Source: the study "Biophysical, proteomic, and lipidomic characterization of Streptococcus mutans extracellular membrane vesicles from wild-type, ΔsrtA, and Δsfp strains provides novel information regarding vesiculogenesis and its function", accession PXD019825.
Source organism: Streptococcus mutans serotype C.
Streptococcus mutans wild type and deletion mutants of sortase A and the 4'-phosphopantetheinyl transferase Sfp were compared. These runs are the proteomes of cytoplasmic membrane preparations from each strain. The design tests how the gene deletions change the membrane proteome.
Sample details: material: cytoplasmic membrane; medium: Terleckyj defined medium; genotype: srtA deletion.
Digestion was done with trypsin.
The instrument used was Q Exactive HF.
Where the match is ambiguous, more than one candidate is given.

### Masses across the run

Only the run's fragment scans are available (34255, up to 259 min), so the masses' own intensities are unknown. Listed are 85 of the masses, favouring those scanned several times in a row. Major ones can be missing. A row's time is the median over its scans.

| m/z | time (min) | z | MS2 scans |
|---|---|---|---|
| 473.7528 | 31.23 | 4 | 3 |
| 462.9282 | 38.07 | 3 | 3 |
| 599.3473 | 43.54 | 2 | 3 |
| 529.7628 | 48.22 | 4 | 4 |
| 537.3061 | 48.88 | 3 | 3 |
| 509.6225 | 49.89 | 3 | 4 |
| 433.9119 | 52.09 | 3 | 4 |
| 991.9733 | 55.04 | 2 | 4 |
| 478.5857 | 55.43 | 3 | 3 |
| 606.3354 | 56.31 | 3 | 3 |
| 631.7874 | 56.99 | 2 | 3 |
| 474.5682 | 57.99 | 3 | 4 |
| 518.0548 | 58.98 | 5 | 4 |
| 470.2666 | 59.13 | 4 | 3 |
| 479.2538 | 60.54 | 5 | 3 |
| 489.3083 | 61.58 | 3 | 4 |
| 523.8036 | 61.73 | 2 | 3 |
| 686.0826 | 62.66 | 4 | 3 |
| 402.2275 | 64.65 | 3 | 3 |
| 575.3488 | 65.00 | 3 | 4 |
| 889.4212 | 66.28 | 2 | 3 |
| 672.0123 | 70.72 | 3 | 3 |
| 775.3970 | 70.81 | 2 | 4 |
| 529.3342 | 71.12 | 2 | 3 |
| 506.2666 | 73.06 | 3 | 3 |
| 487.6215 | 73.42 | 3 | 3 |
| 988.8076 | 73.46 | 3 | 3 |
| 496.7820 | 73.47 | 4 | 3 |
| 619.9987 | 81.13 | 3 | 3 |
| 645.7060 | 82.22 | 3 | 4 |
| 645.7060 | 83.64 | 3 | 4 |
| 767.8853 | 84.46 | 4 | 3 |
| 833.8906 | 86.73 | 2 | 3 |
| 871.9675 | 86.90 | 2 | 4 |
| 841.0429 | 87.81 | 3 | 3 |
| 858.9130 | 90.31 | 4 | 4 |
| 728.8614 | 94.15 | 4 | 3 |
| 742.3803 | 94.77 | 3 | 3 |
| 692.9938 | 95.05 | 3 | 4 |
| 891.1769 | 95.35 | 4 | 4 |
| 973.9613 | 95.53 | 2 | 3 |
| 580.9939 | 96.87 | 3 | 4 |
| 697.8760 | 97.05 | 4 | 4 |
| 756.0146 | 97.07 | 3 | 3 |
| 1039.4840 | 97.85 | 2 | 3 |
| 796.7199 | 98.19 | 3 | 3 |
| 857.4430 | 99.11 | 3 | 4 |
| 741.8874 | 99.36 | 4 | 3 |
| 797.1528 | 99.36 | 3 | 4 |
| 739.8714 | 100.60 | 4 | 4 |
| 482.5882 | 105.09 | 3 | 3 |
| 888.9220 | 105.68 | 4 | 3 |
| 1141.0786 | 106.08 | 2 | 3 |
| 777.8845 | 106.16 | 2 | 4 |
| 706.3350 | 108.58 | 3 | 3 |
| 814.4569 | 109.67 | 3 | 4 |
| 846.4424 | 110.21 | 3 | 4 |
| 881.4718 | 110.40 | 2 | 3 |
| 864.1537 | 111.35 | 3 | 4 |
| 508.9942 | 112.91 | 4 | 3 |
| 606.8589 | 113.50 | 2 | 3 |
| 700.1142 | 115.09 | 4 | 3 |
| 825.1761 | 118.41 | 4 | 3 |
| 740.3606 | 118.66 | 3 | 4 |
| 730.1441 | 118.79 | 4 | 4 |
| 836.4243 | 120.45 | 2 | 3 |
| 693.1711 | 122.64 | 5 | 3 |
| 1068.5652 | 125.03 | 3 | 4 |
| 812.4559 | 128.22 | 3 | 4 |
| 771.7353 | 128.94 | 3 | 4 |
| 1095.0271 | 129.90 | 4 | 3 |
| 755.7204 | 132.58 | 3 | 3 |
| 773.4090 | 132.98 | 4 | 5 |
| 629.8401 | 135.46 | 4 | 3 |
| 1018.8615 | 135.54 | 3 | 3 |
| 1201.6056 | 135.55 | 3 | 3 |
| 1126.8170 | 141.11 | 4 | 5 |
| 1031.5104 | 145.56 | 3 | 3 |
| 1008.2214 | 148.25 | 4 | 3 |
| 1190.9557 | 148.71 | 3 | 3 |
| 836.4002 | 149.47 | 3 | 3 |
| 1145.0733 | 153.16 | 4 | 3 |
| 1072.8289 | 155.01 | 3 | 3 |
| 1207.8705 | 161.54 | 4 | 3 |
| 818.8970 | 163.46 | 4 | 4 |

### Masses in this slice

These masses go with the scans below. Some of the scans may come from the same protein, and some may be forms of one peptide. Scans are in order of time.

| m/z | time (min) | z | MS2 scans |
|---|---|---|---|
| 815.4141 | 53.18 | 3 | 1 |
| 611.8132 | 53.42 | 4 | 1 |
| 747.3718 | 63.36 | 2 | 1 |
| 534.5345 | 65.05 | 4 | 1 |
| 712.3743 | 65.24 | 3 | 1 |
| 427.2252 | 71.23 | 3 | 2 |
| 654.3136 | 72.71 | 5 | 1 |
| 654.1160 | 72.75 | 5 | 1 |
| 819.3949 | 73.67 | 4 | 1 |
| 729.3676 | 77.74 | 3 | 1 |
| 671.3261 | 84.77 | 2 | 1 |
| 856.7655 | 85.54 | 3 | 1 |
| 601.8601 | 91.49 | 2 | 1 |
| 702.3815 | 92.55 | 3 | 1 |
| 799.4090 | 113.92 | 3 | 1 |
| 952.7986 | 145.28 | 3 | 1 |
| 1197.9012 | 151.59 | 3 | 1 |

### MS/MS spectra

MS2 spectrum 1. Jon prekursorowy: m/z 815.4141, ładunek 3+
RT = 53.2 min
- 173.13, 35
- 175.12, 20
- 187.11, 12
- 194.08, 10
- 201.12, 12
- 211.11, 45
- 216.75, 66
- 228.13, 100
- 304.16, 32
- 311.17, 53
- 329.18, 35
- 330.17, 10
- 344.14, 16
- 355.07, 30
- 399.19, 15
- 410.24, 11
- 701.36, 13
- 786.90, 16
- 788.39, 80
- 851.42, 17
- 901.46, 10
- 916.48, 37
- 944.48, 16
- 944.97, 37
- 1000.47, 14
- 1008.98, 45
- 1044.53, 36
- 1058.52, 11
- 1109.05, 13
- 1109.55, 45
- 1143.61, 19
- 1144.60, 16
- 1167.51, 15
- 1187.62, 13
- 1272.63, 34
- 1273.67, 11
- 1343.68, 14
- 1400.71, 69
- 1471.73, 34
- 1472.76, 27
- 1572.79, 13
Putative peptide: VQTVESVETAGAEVQKGNAIEER [0.99]
From: Phosphoribosylformylglycinamidine synthase, (FGAM synthase) (purL, Q8DWL5)
Peak labels:
- internal-TV-CO, 173.13
- y1, 175.12
- internal-SV, 187.11
- internal-TV, 201.12
- b2-NH3, 211.11
- b2, 228.13
- y2, 304.16
- b3-H2O, 311.17
- b3, 329.18
- internal-TVE, 330.17
- b4-H2O, 410.24
- y15++, 786.90
- y7, 788.39
- y16++, 851.42
- y8, 916.48
- y18++, 944.48
- y19-NH3++, 1000.47
- y19++, 1008.98
- b10, 1044.53
- y20++, 1058.52
- y21++, 1109.05
- y10, 1143.61
- y11, 1272.63
- y12, 1343.68
- b14, 1400.71
- y14, 1471.73
- y15, 1572.79

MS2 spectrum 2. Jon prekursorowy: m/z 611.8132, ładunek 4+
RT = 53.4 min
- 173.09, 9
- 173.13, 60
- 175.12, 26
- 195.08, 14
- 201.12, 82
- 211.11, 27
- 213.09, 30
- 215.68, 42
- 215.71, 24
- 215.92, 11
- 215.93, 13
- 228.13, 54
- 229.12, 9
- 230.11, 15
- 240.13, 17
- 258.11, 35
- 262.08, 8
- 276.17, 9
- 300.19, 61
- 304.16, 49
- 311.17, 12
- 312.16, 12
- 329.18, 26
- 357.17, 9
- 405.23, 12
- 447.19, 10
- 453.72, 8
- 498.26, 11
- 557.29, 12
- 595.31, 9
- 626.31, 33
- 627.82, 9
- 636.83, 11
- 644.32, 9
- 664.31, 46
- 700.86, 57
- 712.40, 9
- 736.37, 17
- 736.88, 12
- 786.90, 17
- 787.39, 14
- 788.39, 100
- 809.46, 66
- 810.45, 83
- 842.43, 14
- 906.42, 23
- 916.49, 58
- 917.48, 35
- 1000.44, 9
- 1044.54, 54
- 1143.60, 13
Same neutral mass as scan 1, in a different charge state and at about the same time. Shared peaks include scan 1's b2, b3, y1, y2, y7, y8, y10 and y15++.
Putative peptide: VQTVESVETAGAEVQKGNAIEER [0.99]
From: Phosphoribosylformylglycinamidine synthase, (FGAM synthase) (purL, Q8DWL5)
Peak labels:
- internal-TA, 173.09
- internal-TV-CO, 173.13
- y1, 175.12
- internal-TV, 201.12
- b2-NH3, 211.11
- b2, 228.13
- internal-VE, 229.12
- internal-QT, 230.11
- internal-GAE, 258.11
- y2, 304.16
- b3-H2O, 311.17
- b3-NH3, 312.16
- b3, 329.18
- internal-EVQ, 357.17
- b5, 557.29
- b6-H2O, 626.31
- y11-H2O++, 627.82
- y11++, 636.83
- b6, 644.32
- y13++, 700.86
- y14++, 736.37
- y15++, 786.90
- y7, 788.39
- y16-H2O++, 842.43
- y8, 916.49
- y9, 1044.54
- y10, 1143.60

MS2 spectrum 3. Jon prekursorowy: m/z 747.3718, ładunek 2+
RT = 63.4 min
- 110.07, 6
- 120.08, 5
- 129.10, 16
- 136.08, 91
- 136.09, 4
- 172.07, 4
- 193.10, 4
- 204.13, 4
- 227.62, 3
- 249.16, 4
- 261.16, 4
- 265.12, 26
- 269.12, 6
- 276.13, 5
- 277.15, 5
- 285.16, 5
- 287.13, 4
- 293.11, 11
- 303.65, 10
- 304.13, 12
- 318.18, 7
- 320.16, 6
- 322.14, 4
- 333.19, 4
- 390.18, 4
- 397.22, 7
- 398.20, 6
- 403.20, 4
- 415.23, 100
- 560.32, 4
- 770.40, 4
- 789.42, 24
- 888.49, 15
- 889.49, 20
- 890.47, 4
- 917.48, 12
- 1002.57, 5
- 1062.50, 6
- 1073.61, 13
Putative peptide: YENGLFQNIPGNK [0.99]
From: Phosphoribosylformylglycinamidine synthase, (FGAM synthase) (purL, Q8DWL5)
Peak labels:
- immonium F, 120.08
- y1-H2O, 129.10
- immonium Y, 136.08
- internal-NG, 172.07
- y2, 261.16
- a2, 265.12
- internal-PGN, 269.12
- internal-FQ, 276.13
- internal-NGL, 285.16
- b2, 293.11
- y3, 318.18
- internal-FQN, 390.18
- y4-H2O, 397.22
- y4-NH3, 398.20
- y4, 415.23
- y7, 770.40
- y8, 917.48
- b9-NH3, 1062.50

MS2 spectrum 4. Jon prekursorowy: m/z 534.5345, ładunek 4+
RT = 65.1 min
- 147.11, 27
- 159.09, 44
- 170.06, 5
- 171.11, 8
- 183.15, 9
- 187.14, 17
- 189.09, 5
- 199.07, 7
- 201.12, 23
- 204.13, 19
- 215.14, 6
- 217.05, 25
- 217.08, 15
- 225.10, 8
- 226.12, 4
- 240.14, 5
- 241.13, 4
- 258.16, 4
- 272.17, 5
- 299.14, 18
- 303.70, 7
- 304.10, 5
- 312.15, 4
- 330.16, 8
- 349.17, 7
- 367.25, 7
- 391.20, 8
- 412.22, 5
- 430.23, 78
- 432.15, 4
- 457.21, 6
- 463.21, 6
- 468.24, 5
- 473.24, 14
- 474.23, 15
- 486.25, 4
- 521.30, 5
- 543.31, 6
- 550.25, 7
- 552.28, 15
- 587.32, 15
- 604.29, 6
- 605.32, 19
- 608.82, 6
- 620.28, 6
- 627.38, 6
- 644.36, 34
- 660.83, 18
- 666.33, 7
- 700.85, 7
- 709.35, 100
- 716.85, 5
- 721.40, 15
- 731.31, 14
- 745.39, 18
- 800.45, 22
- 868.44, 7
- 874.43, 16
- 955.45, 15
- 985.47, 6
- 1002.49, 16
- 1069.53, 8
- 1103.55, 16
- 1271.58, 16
Putative peptide: FKDITLPIRPQEFSNSDK [0.99]
From: Phosphoribosylformylglycinamidine synthase, (FGAM synthase) (purL, Q8DWL5)
Peak labels:
- y1, 147.11
- b2-H2O, 258.16
- internal-DIT-H2O, 312.15
- internal-DIT, 330.16
- y3, 349.17
- internal-PIR, 367.25
- b3, 391.20
- y4, 463.21
- y12+++, 473.24
- y5, 550.25
- b5-H2O, 587.32
- y10++, 604.29
- b5, 605.32
- y11++, 660.83
- y12-NH3++, 700.85
- y12++, 709.35
- internal-PIRPQE, 721.40

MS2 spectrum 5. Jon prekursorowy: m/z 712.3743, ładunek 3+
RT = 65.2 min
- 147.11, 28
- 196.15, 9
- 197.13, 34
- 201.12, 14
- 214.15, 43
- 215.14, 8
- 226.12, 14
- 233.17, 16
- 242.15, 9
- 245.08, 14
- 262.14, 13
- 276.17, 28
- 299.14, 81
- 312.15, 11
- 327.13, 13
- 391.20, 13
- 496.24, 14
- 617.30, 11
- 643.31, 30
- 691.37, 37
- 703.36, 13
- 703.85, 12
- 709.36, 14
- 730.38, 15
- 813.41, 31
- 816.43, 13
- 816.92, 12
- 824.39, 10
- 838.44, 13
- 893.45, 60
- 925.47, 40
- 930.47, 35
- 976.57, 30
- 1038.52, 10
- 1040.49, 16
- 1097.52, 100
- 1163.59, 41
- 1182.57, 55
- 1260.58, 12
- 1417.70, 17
The same neutral mass as scan 4, in a different charge state and at about the same time. The peaks in common include that scan's b3, y1 and y12++.
Putative peptide: FKDITLPIRPQEFSNSDK [0.90]
From: Phosphoribosylformylglycinamidine synthase, (FGAM synthase) (purL, Q8DWL5)
Peak labels:
- y1, 147.11
- y2, 262.14
- b2, 276.17
- b3, 391.20
- y12++, 709.36
- y14++, 816.43
- y16++, 930.47
- y12, 1417.70

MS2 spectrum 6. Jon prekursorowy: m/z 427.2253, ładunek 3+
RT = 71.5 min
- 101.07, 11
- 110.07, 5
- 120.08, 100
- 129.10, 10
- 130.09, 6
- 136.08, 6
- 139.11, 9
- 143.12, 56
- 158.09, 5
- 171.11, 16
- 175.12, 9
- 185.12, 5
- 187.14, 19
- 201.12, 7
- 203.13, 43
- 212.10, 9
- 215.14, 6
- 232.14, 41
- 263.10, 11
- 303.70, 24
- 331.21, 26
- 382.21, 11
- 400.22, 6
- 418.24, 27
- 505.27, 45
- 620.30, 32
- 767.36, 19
Putative peptide: GLQTIFDSSVGR [0.99]
From: Phosphoribosylformylglycinamidine synthase, (FGAM synthase) (purL, Q8DWL5)
Peak labels:
- immonium Q, 101.07
- immonium F, 120.08
- a2, 143.12
- y1-NH3, 158.09
- b2, 171.11
- y1, 175.12
- internal-TI-CO, 187.14
- internal-TI, 215.14
- y2, 232.14
- internal-FD, 263.10
- y3, 331.21
- b4-H2O, 382.21
- b4, 400.22
- y4, 418.24
- y5, 505.27
- y6, 620.30
- y7, 767.36

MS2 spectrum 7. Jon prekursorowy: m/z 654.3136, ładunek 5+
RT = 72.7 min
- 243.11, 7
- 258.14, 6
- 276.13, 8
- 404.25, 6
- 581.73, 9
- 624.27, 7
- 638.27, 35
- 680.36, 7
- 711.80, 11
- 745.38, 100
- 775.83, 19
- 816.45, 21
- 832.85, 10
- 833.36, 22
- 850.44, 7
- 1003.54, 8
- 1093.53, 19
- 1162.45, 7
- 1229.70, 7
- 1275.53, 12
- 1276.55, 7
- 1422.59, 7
Putative peptide: MGHSERYEN(deam)GLFQNIPGNKDQGLFESAVK with an M+1 precursor [0.90]
From: Phosphoribosylformylglycinamidine synthase, (FGAM synthase) (purL, Q8DWL5)
Peak labels:
- internal-QN, 243.11
- y5-H2O++, 258.14
- internal-FQ, 276.13
- y4, 404.25
- b10++, 581.73
- b11++, 638.27
- y6, 680.36
- b12++, 711.80
- y14++, 745.38
- b13++, 775.83
- b14++, 832.85
- b14++ isotope, 833.36
- y16-NH3++, 850.44
- y10, 1093.53
- b10, 1162.45
- b11, 1275.53
- b12, 1422.59

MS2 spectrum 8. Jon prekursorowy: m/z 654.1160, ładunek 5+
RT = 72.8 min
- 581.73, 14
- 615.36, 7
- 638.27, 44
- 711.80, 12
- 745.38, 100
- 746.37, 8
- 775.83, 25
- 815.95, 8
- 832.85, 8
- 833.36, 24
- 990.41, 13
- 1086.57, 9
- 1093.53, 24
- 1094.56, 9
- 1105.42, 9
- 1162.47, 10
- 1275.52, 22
Putative peptide: MGHSERYEN(deam)GLFQNIPGNKDQGLFESAVK [0.85]; or something unlisted [0.15]
From: Phosphoribosylformylglycinamidine synthase, (FGAM synthase) (purL, Q8DWL5)
Peak labels:
- b10++, 581.73
- b11++, 638.27
- b12++, 711.80
- y14++, 745.38
- b13++, 775.83
- b14++, 832.85
- b8, 990.41
- y10, 1093.53
- b9, 1105.42
- b10, 1162.47
- b11, 1275.52

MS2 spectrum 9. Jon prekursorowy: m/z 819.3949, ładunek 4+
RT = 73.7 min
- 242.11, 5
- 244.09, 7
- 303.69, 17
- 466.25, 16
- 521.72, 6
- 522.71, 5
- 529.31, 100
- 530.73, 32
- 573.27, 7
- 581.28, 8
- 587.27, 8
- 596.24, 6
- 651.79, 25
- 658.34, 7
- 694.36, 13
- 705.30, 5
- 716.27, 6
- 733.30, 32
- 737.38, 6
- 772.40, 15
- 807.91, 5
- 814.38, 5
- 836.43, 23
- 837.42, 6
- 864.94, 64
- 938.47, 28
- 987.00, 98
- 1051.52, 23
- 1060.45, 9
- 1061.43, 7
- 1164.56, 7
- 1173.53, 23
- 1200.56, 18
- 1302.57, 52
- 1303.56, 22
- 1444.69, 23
Putative peptide: NETHNHPTEIEPFGGAATC(cam)IGGAIRDPLSGR [0.90]
From: Phosphoribosylformylglycinamidine synthase, (FGAM synthase) (purL, Q8DWL5)
Peak labels:
- b2, 244.09
- b9-H2O++, 521.72
- y5, 529.31
- b9++, 530.73
- b10++, 587.27
- b5, 596.24
- b11++, 651.79
- y20+++, 658.34
- a6, 705.30
- b6-NH3, 716.27
- b6, 733.30
- y15++, 772.40
- y16++, 807.91
- y17++, 836.43
- y18++, 864.94
- y19++, 938.47
- y20++, 987.00
- y21++, 1051.52
- b9, 1060.45
- b10, 1173.53
- b11, 1302.57

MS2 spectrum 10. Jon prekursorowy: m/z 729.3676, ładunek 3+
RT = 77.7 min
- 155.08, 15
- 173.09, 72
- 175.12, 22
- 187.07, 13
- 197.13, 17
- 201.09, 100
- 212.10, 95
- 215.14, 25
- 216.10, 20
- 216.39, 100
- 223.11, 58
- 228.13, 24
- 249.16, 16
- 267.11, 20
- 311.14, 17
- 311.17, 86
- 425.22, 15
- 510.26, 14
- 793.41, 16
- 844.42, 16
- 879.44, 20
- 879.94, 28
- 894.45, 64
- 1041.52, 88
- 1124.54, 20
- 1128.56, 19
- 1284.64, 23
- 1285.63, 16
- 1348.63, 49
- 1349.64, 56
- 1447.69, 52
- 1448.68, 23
Putative peptide: not identified

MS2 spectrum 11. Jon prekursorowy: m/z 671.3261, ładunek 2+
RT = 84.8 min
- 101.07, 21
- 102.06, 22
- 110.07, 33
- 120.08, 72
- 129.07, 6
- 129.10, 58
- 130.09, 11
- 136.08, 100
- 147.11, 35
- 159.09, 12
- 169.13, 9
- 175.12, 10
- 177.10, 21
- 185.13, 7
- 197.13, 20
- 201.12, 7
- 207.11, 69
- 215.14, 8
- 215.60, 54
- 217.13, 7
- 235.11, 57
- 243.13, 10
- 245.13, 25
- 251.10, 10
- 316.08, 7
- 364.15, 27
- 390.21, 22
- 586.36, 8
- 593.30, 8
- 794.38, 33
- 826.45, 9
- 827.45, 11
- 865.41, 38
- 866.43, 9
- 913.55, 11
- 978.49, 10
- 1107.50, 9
Putative peptide: AYELAGAFEGWK [0.99]
From: Rhodanese-like domain-containing protein (IGS65_008800, A0AAX1K1X8)
Peak labels:
- internal-AG-CO, 101.07
- immonium E, 102.06
- immonium F, 120.08
- internal-AG, 129.07
- y1-H2O, 129.10
- y1-NH3, 130.09
- immonium Y, 136.08
- y1, 147.11
- immonium W, 159.09
- internal-LA, 185.13
- a2, 207.11
- internal-EL-CO, 215.14
- b2, 235.11
- internal-EL, 243.13
- b3, 364.15
- y3, 390.21
- y7, 794.38
- y8, 865.41
- y9, 978.49

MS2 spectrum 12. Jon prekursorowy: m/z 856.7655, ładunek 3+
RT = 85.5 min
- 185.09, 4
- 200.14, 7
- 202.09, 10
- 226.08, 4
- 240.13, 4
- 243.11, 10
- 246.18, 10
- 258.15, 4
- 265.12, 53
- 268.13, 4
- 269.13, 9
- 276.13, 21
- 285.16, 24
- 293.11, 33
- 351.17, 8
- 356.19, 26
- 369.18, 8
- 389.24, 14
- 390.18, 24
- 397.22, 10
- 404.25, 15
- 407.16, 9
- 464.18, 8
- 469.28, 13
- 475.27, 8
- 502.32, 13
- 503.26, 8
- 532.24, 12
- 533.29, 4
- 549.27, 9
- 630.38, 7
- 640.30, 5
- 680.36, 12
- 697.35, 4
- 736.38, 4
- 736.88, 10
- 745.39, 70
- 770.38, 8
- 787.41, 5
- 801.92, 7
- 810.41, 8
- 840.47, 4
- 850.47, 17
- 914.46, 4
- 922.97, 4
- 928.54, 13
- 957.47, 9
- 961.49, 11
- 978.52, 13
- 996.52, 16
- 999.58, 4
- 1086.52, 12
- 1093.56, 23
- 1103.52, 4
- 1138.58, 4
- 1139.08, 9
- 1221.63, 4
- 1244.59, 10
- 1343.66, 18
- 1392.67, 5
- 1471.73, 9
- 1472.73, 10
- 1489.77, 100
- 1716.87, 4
Against scan 8, this peptide measures about 698.27 Da lighter. Recurring here: scan 8's y10 and y14++. Moved by the same mass: scan 8's b9 to 407.16 (b3 here).
Putative peptide: YENGLFQNIPGNKDQGLFESAVK [0.99]
From: Phosphoribosylformylglycinamidine synthase, (FGAM synthase) (purL, Q8DWL5)
Peak labels:
- internal-QN, 243.11
- y2, 246.18
- y5-H2O++, 258.15
- a2, 265.12
- internal-PGN, 269.13
- internal-FQ, 276.13
- internal-NGL, 285.16
- b2, 293.11
- internal-QNI, 356.19
- internal-FQN, 390.18
- y7++, 397.22
- y4, 404.25
- b3, 407.16
- b4, 464.18
- internal-LFQN, 503.26
- y5, 533.29
- y6, 680.36
- y14-H2O++, 736.38
- y14-NH3++, 736.88
- y14++, 745.39
- y15++, 801.92
- y8, 850.47
- y17-NH3++, 914.46
- y17++, 922.97
- y9-NH3, 961.49
- y9, 978.52
- y18++, 996.52
- y10, 1093.56
- y21++, 1138.58
- y21++ isotope, 1139.08
- y11, 1221.63
- y14-H2O, 1471.73
- y14-NH3, 1472.73
- y14, 1489.77
- y16, 1716.87

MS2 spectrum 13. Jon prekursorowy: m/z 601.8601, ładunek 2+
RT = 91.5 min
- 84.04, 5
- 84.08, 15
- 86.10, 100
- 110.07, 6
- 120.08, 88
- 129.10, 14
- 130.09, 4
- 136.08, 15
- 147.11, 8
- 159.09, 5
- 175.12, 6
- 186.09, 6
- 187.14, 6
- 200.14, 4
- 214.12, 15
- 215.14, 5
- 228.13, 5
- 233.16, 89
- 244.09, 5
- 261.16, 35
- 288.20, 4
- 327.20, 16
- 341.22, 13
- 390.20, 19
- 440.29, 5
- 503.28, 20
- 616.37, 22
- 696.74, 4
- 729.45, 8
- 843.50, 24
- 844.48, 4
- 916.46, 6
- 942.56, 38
Putative peptide: FIVNILLNEK [0.99]
From: Phosphoribosylformylglycinamidine synthase, (FGAM synthase) (purL, Q8DWL5)
Peak labels:
- immonium E-H2O, 84.04
- immonium K-NH3, 84.08
- immonium L/I, 86.10
- immonium F, 120.08
- y1-H2O, 129.10
- y1-NH3, 130.09
- y1, 147.11
- internal-NI-CO, 200.14
- internal-VN, 214.12
- internal-NI, 228.13
- a2, 233.16
- internal-NE, 244.09
- b2, 261.16
- internal-IVN, 327.20
- internal-NIL, 341.22
- y3, 390.20
- internal-IVNI, 440.29
- y4, 503.28
- y5, 616.37
- y6, 729.45
- y7, 843.50
- y8, 942.56

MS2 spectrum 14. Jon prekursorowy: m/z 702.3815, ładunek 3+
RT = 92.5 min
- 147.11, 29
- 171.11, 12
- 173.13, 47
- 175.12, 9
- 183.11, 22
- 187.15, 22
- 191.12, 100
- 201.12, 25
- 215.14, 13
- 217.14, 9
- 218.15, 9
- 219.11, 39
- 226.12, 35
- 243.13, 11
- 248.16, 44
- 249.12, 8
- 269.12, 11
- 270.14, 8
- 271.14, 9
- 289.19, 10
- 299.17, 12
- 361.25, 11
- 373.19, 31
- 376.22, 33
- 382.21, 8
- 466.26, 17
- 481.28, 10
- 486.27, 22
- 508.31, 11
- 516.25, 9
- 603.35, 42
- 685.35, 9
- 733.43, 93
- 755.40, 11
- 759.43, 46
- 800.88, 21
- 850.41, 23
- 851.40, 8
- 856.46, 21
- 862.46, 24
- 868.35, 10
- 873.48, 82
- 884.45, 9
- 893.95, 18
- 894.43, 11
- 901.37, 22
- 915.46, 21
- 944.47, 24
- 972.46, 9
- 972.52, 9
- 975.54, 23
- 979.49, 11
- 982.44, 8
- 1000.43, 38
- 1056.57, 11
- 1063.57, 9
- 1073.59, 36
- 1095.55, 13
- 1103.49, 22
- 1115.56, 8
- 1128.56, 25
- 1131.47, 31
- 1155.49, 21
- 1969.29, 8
Putative peptide: IGQTVADFTVTVNGVNLSAAK [0.99]
From: Phosphoribosylformylglycinamidine synthase, (FGAM synthase) (purL, Q8DWL5)
Peak labels:
- y1, 147.11
- b2, 171.11
- y2-NH3, 201.12
- y2, 218.15
- internal-VNG, 271.14
- y3, 289.19
- b3, 299.17
- y4, 376.22
- b4-H2O, 382.21
- b5-H2O, 481.28
- y6, 603.35
- b7, 685.35
- y8, 759.43
- y9-NH3, 856.46
- y9, 873.48
- b9-H2O, 915.46
- y11-NH3, 1056.57
- y11, 1073.59
- b11-H2O, 1115.56

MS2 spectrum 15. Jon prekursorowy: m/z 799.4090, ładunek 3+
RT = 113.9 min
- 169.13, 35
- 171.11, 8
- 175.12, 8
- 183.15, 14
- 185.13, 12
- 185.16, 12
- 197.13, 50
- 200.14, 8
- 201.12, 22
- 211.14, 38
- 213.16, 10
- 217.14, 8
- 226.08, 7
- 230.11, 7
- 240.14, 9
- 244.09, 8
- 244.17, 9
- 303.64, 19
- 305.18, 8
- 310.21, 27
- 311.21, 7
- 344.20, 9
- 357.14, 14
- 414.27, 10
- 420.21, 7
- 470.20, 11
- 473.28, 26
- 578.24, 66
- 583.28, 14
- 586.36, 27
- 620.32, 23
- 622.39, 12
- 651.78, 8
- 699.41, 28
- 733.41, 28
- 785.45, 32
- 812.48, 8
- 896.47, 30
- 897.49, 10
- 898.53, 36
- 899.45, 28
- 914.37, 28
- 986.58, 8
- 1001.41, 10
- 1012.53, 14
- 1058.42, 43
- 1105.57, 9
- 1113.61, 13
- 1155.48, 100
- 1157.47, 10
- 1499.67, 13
Putative peptide: IAQPLVYIPVFPGSN(deam)SEYDSAK [0.95]
From: Phosphoribosylformylglycinamidine synthase, (FGAM synthase) (purL, Q8DWL5)
Peak labels:
- b2, 185.13
- y2-H2O, 200.14
- y2-NH3, 201.12
- y3, 305.18
- internal-PLV, 310.21
- internal-PVF, 344.20
- internal-PGSN(deam), 357.14
- y4, 420.21
- internal-PLVY, 473.28
- y11++, 578.24
- y5, 583.28
- internal-PLVYI, 586.36
- b6, 622.39
- y12++, 651.78
- b7, 785.45
- b8, 898.53
- y8, 914.37
- y9, 1001.41
- y10, 1058.42
- y11, 1155.48

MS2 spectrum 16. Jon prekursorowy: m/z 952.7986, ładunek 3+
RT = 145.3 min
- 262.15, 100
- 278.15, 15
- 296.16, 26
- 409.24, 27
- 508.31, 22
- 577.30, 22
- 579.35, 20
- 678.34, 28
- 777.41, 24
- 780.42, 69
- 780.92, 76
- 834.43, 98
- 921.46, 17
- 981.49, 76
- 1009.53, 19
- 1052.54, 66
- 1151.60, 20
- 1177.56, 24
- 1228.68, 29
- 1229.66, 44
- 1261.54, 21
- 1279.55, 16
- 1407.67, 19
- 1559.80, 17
Putative peptide: DSMSGTFEELTVPPTLVAFGVTTVDSR [0.90]
From: Phosphoribosylformylglycinamidine synthase, (FGAM synthase) (purL, Q8DWL5)
Peak labels:
- y2, 262.15
- internal-PPT-H2O, 278.15
- internal-PPT, 296.16
- internal-PPTL, 409.24
- internal-PPTLV, 508.31
- y5, 577.30
- internal-PPTLVA, 579.35
- y6, 678.34
- y7, 777.41
- y15++, 780.42
- y15++ isotope, 780.92
- y8, 834.43
- y9, 981.49
- y10, 1052.54
- y11, 1151.60
- b12-H2O, 1279.55

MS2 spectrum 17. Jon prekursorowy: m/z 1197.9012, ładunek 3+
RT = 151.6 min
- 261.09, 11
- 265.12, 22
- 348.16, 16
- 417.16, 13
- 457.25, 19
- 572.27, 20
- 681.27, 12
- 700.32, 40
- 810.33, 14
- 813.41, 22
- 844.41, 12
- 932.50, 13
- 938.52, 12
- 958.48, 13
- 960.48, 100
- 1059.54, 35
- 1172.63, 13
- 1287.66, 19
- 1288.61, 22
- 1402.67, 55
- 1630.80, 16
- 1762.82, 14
Putative peptide: TYTAEDFAAYKAEQGLAMEVDDLVFIQDYFK [0.90]
From: Phosphoribosylformylglycinamidine synthase, (FGAM synthase) (purL, Q8DWL5)
Peak labels:
- internal-ME, 261.09
- b2, 265.12
- b3-H2O, 348.16
- internal-TAED, 417.16
- y3, 457.25
- y4, 572.27
- b6, 681.27
- y5, 700.32
- b7-H2O, 810.33
- y6, 813.41
- y7, 960.48
- y8, 1059.54
- y9, 1172.63
- y10, 1287.66
- y11, 1402.67
- y13, 1630.80

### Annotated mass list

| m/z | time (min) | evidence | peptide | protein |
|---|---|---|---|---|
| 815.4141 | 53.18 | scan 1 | VQTVESVETAGAEVQKGNAIEER | purL |
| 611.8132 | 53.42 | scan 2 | VQTVESVETAGAEVQKGNAIEER | purL |
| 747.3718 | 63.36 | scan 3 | YENGLFQNIPGNK | purL |
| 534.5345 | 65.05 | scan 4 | FKDITLPIRPQEFSNSDK | purL |
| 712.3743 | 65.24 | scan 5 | FKDITLPIRPQEFSNSDK | purL |
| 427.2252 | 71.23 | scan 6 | GLQTIFDSSVGR | purL |
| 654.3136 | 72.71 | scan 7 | MGHSERYEN(deam)GLFQNIPGNKDQGLFESAVK with an M+1 precursor | purL |
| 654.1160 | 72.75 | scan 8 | MGHSERYEN(deam)GLFQNIPGNKDQGLFESAVK | purL |
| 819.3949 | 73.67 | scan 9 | NETHNHPTEIEPFGGAATC(cam)IGGAIRDPLSGR | purL |
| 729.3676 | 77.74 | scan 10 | unknown | - |
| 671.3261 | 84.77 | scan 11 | AYELAGAFEGWK | Rhodanese-like domain-containing protein (A0AAX1K1X8) |
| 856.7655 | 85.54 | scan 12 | YENGLFQNIPGNKDQGLFESAVK | purL |
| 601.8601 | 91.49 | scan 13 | FIVNILLNEK | purL |
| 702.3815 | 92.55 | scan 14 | IGQTVADFTVTVNGVNLSAAK | purL |
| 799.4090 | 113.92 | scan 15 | IAQPLVYIPVFPGSN(deam)SEYDSAK | purL |
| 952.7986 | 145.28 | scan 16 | DSMSGTFEELTVPPTLVAFGVTTVDSR | purL |
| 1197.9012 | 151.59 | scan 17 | TYTAEDFAAYKAEQGLAMEVDDLVFIQDYFK | purL |

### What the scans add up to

- Scans 1, 2, 3, 4, 5, 6, 7, 8, 9, 12, 13, 14, 15, 16 and 17: 12 peptides of Phosphoribosylformylglycinamidine synthase, (FGAM synthase) (purL, Q8DWL5). These scans cover residues 147-164, 174-204, 322-352, 465-487, 653-664, 782-808, 913-933, 974-995, 1052-1061 and 1208-1236 of its 1241 residues.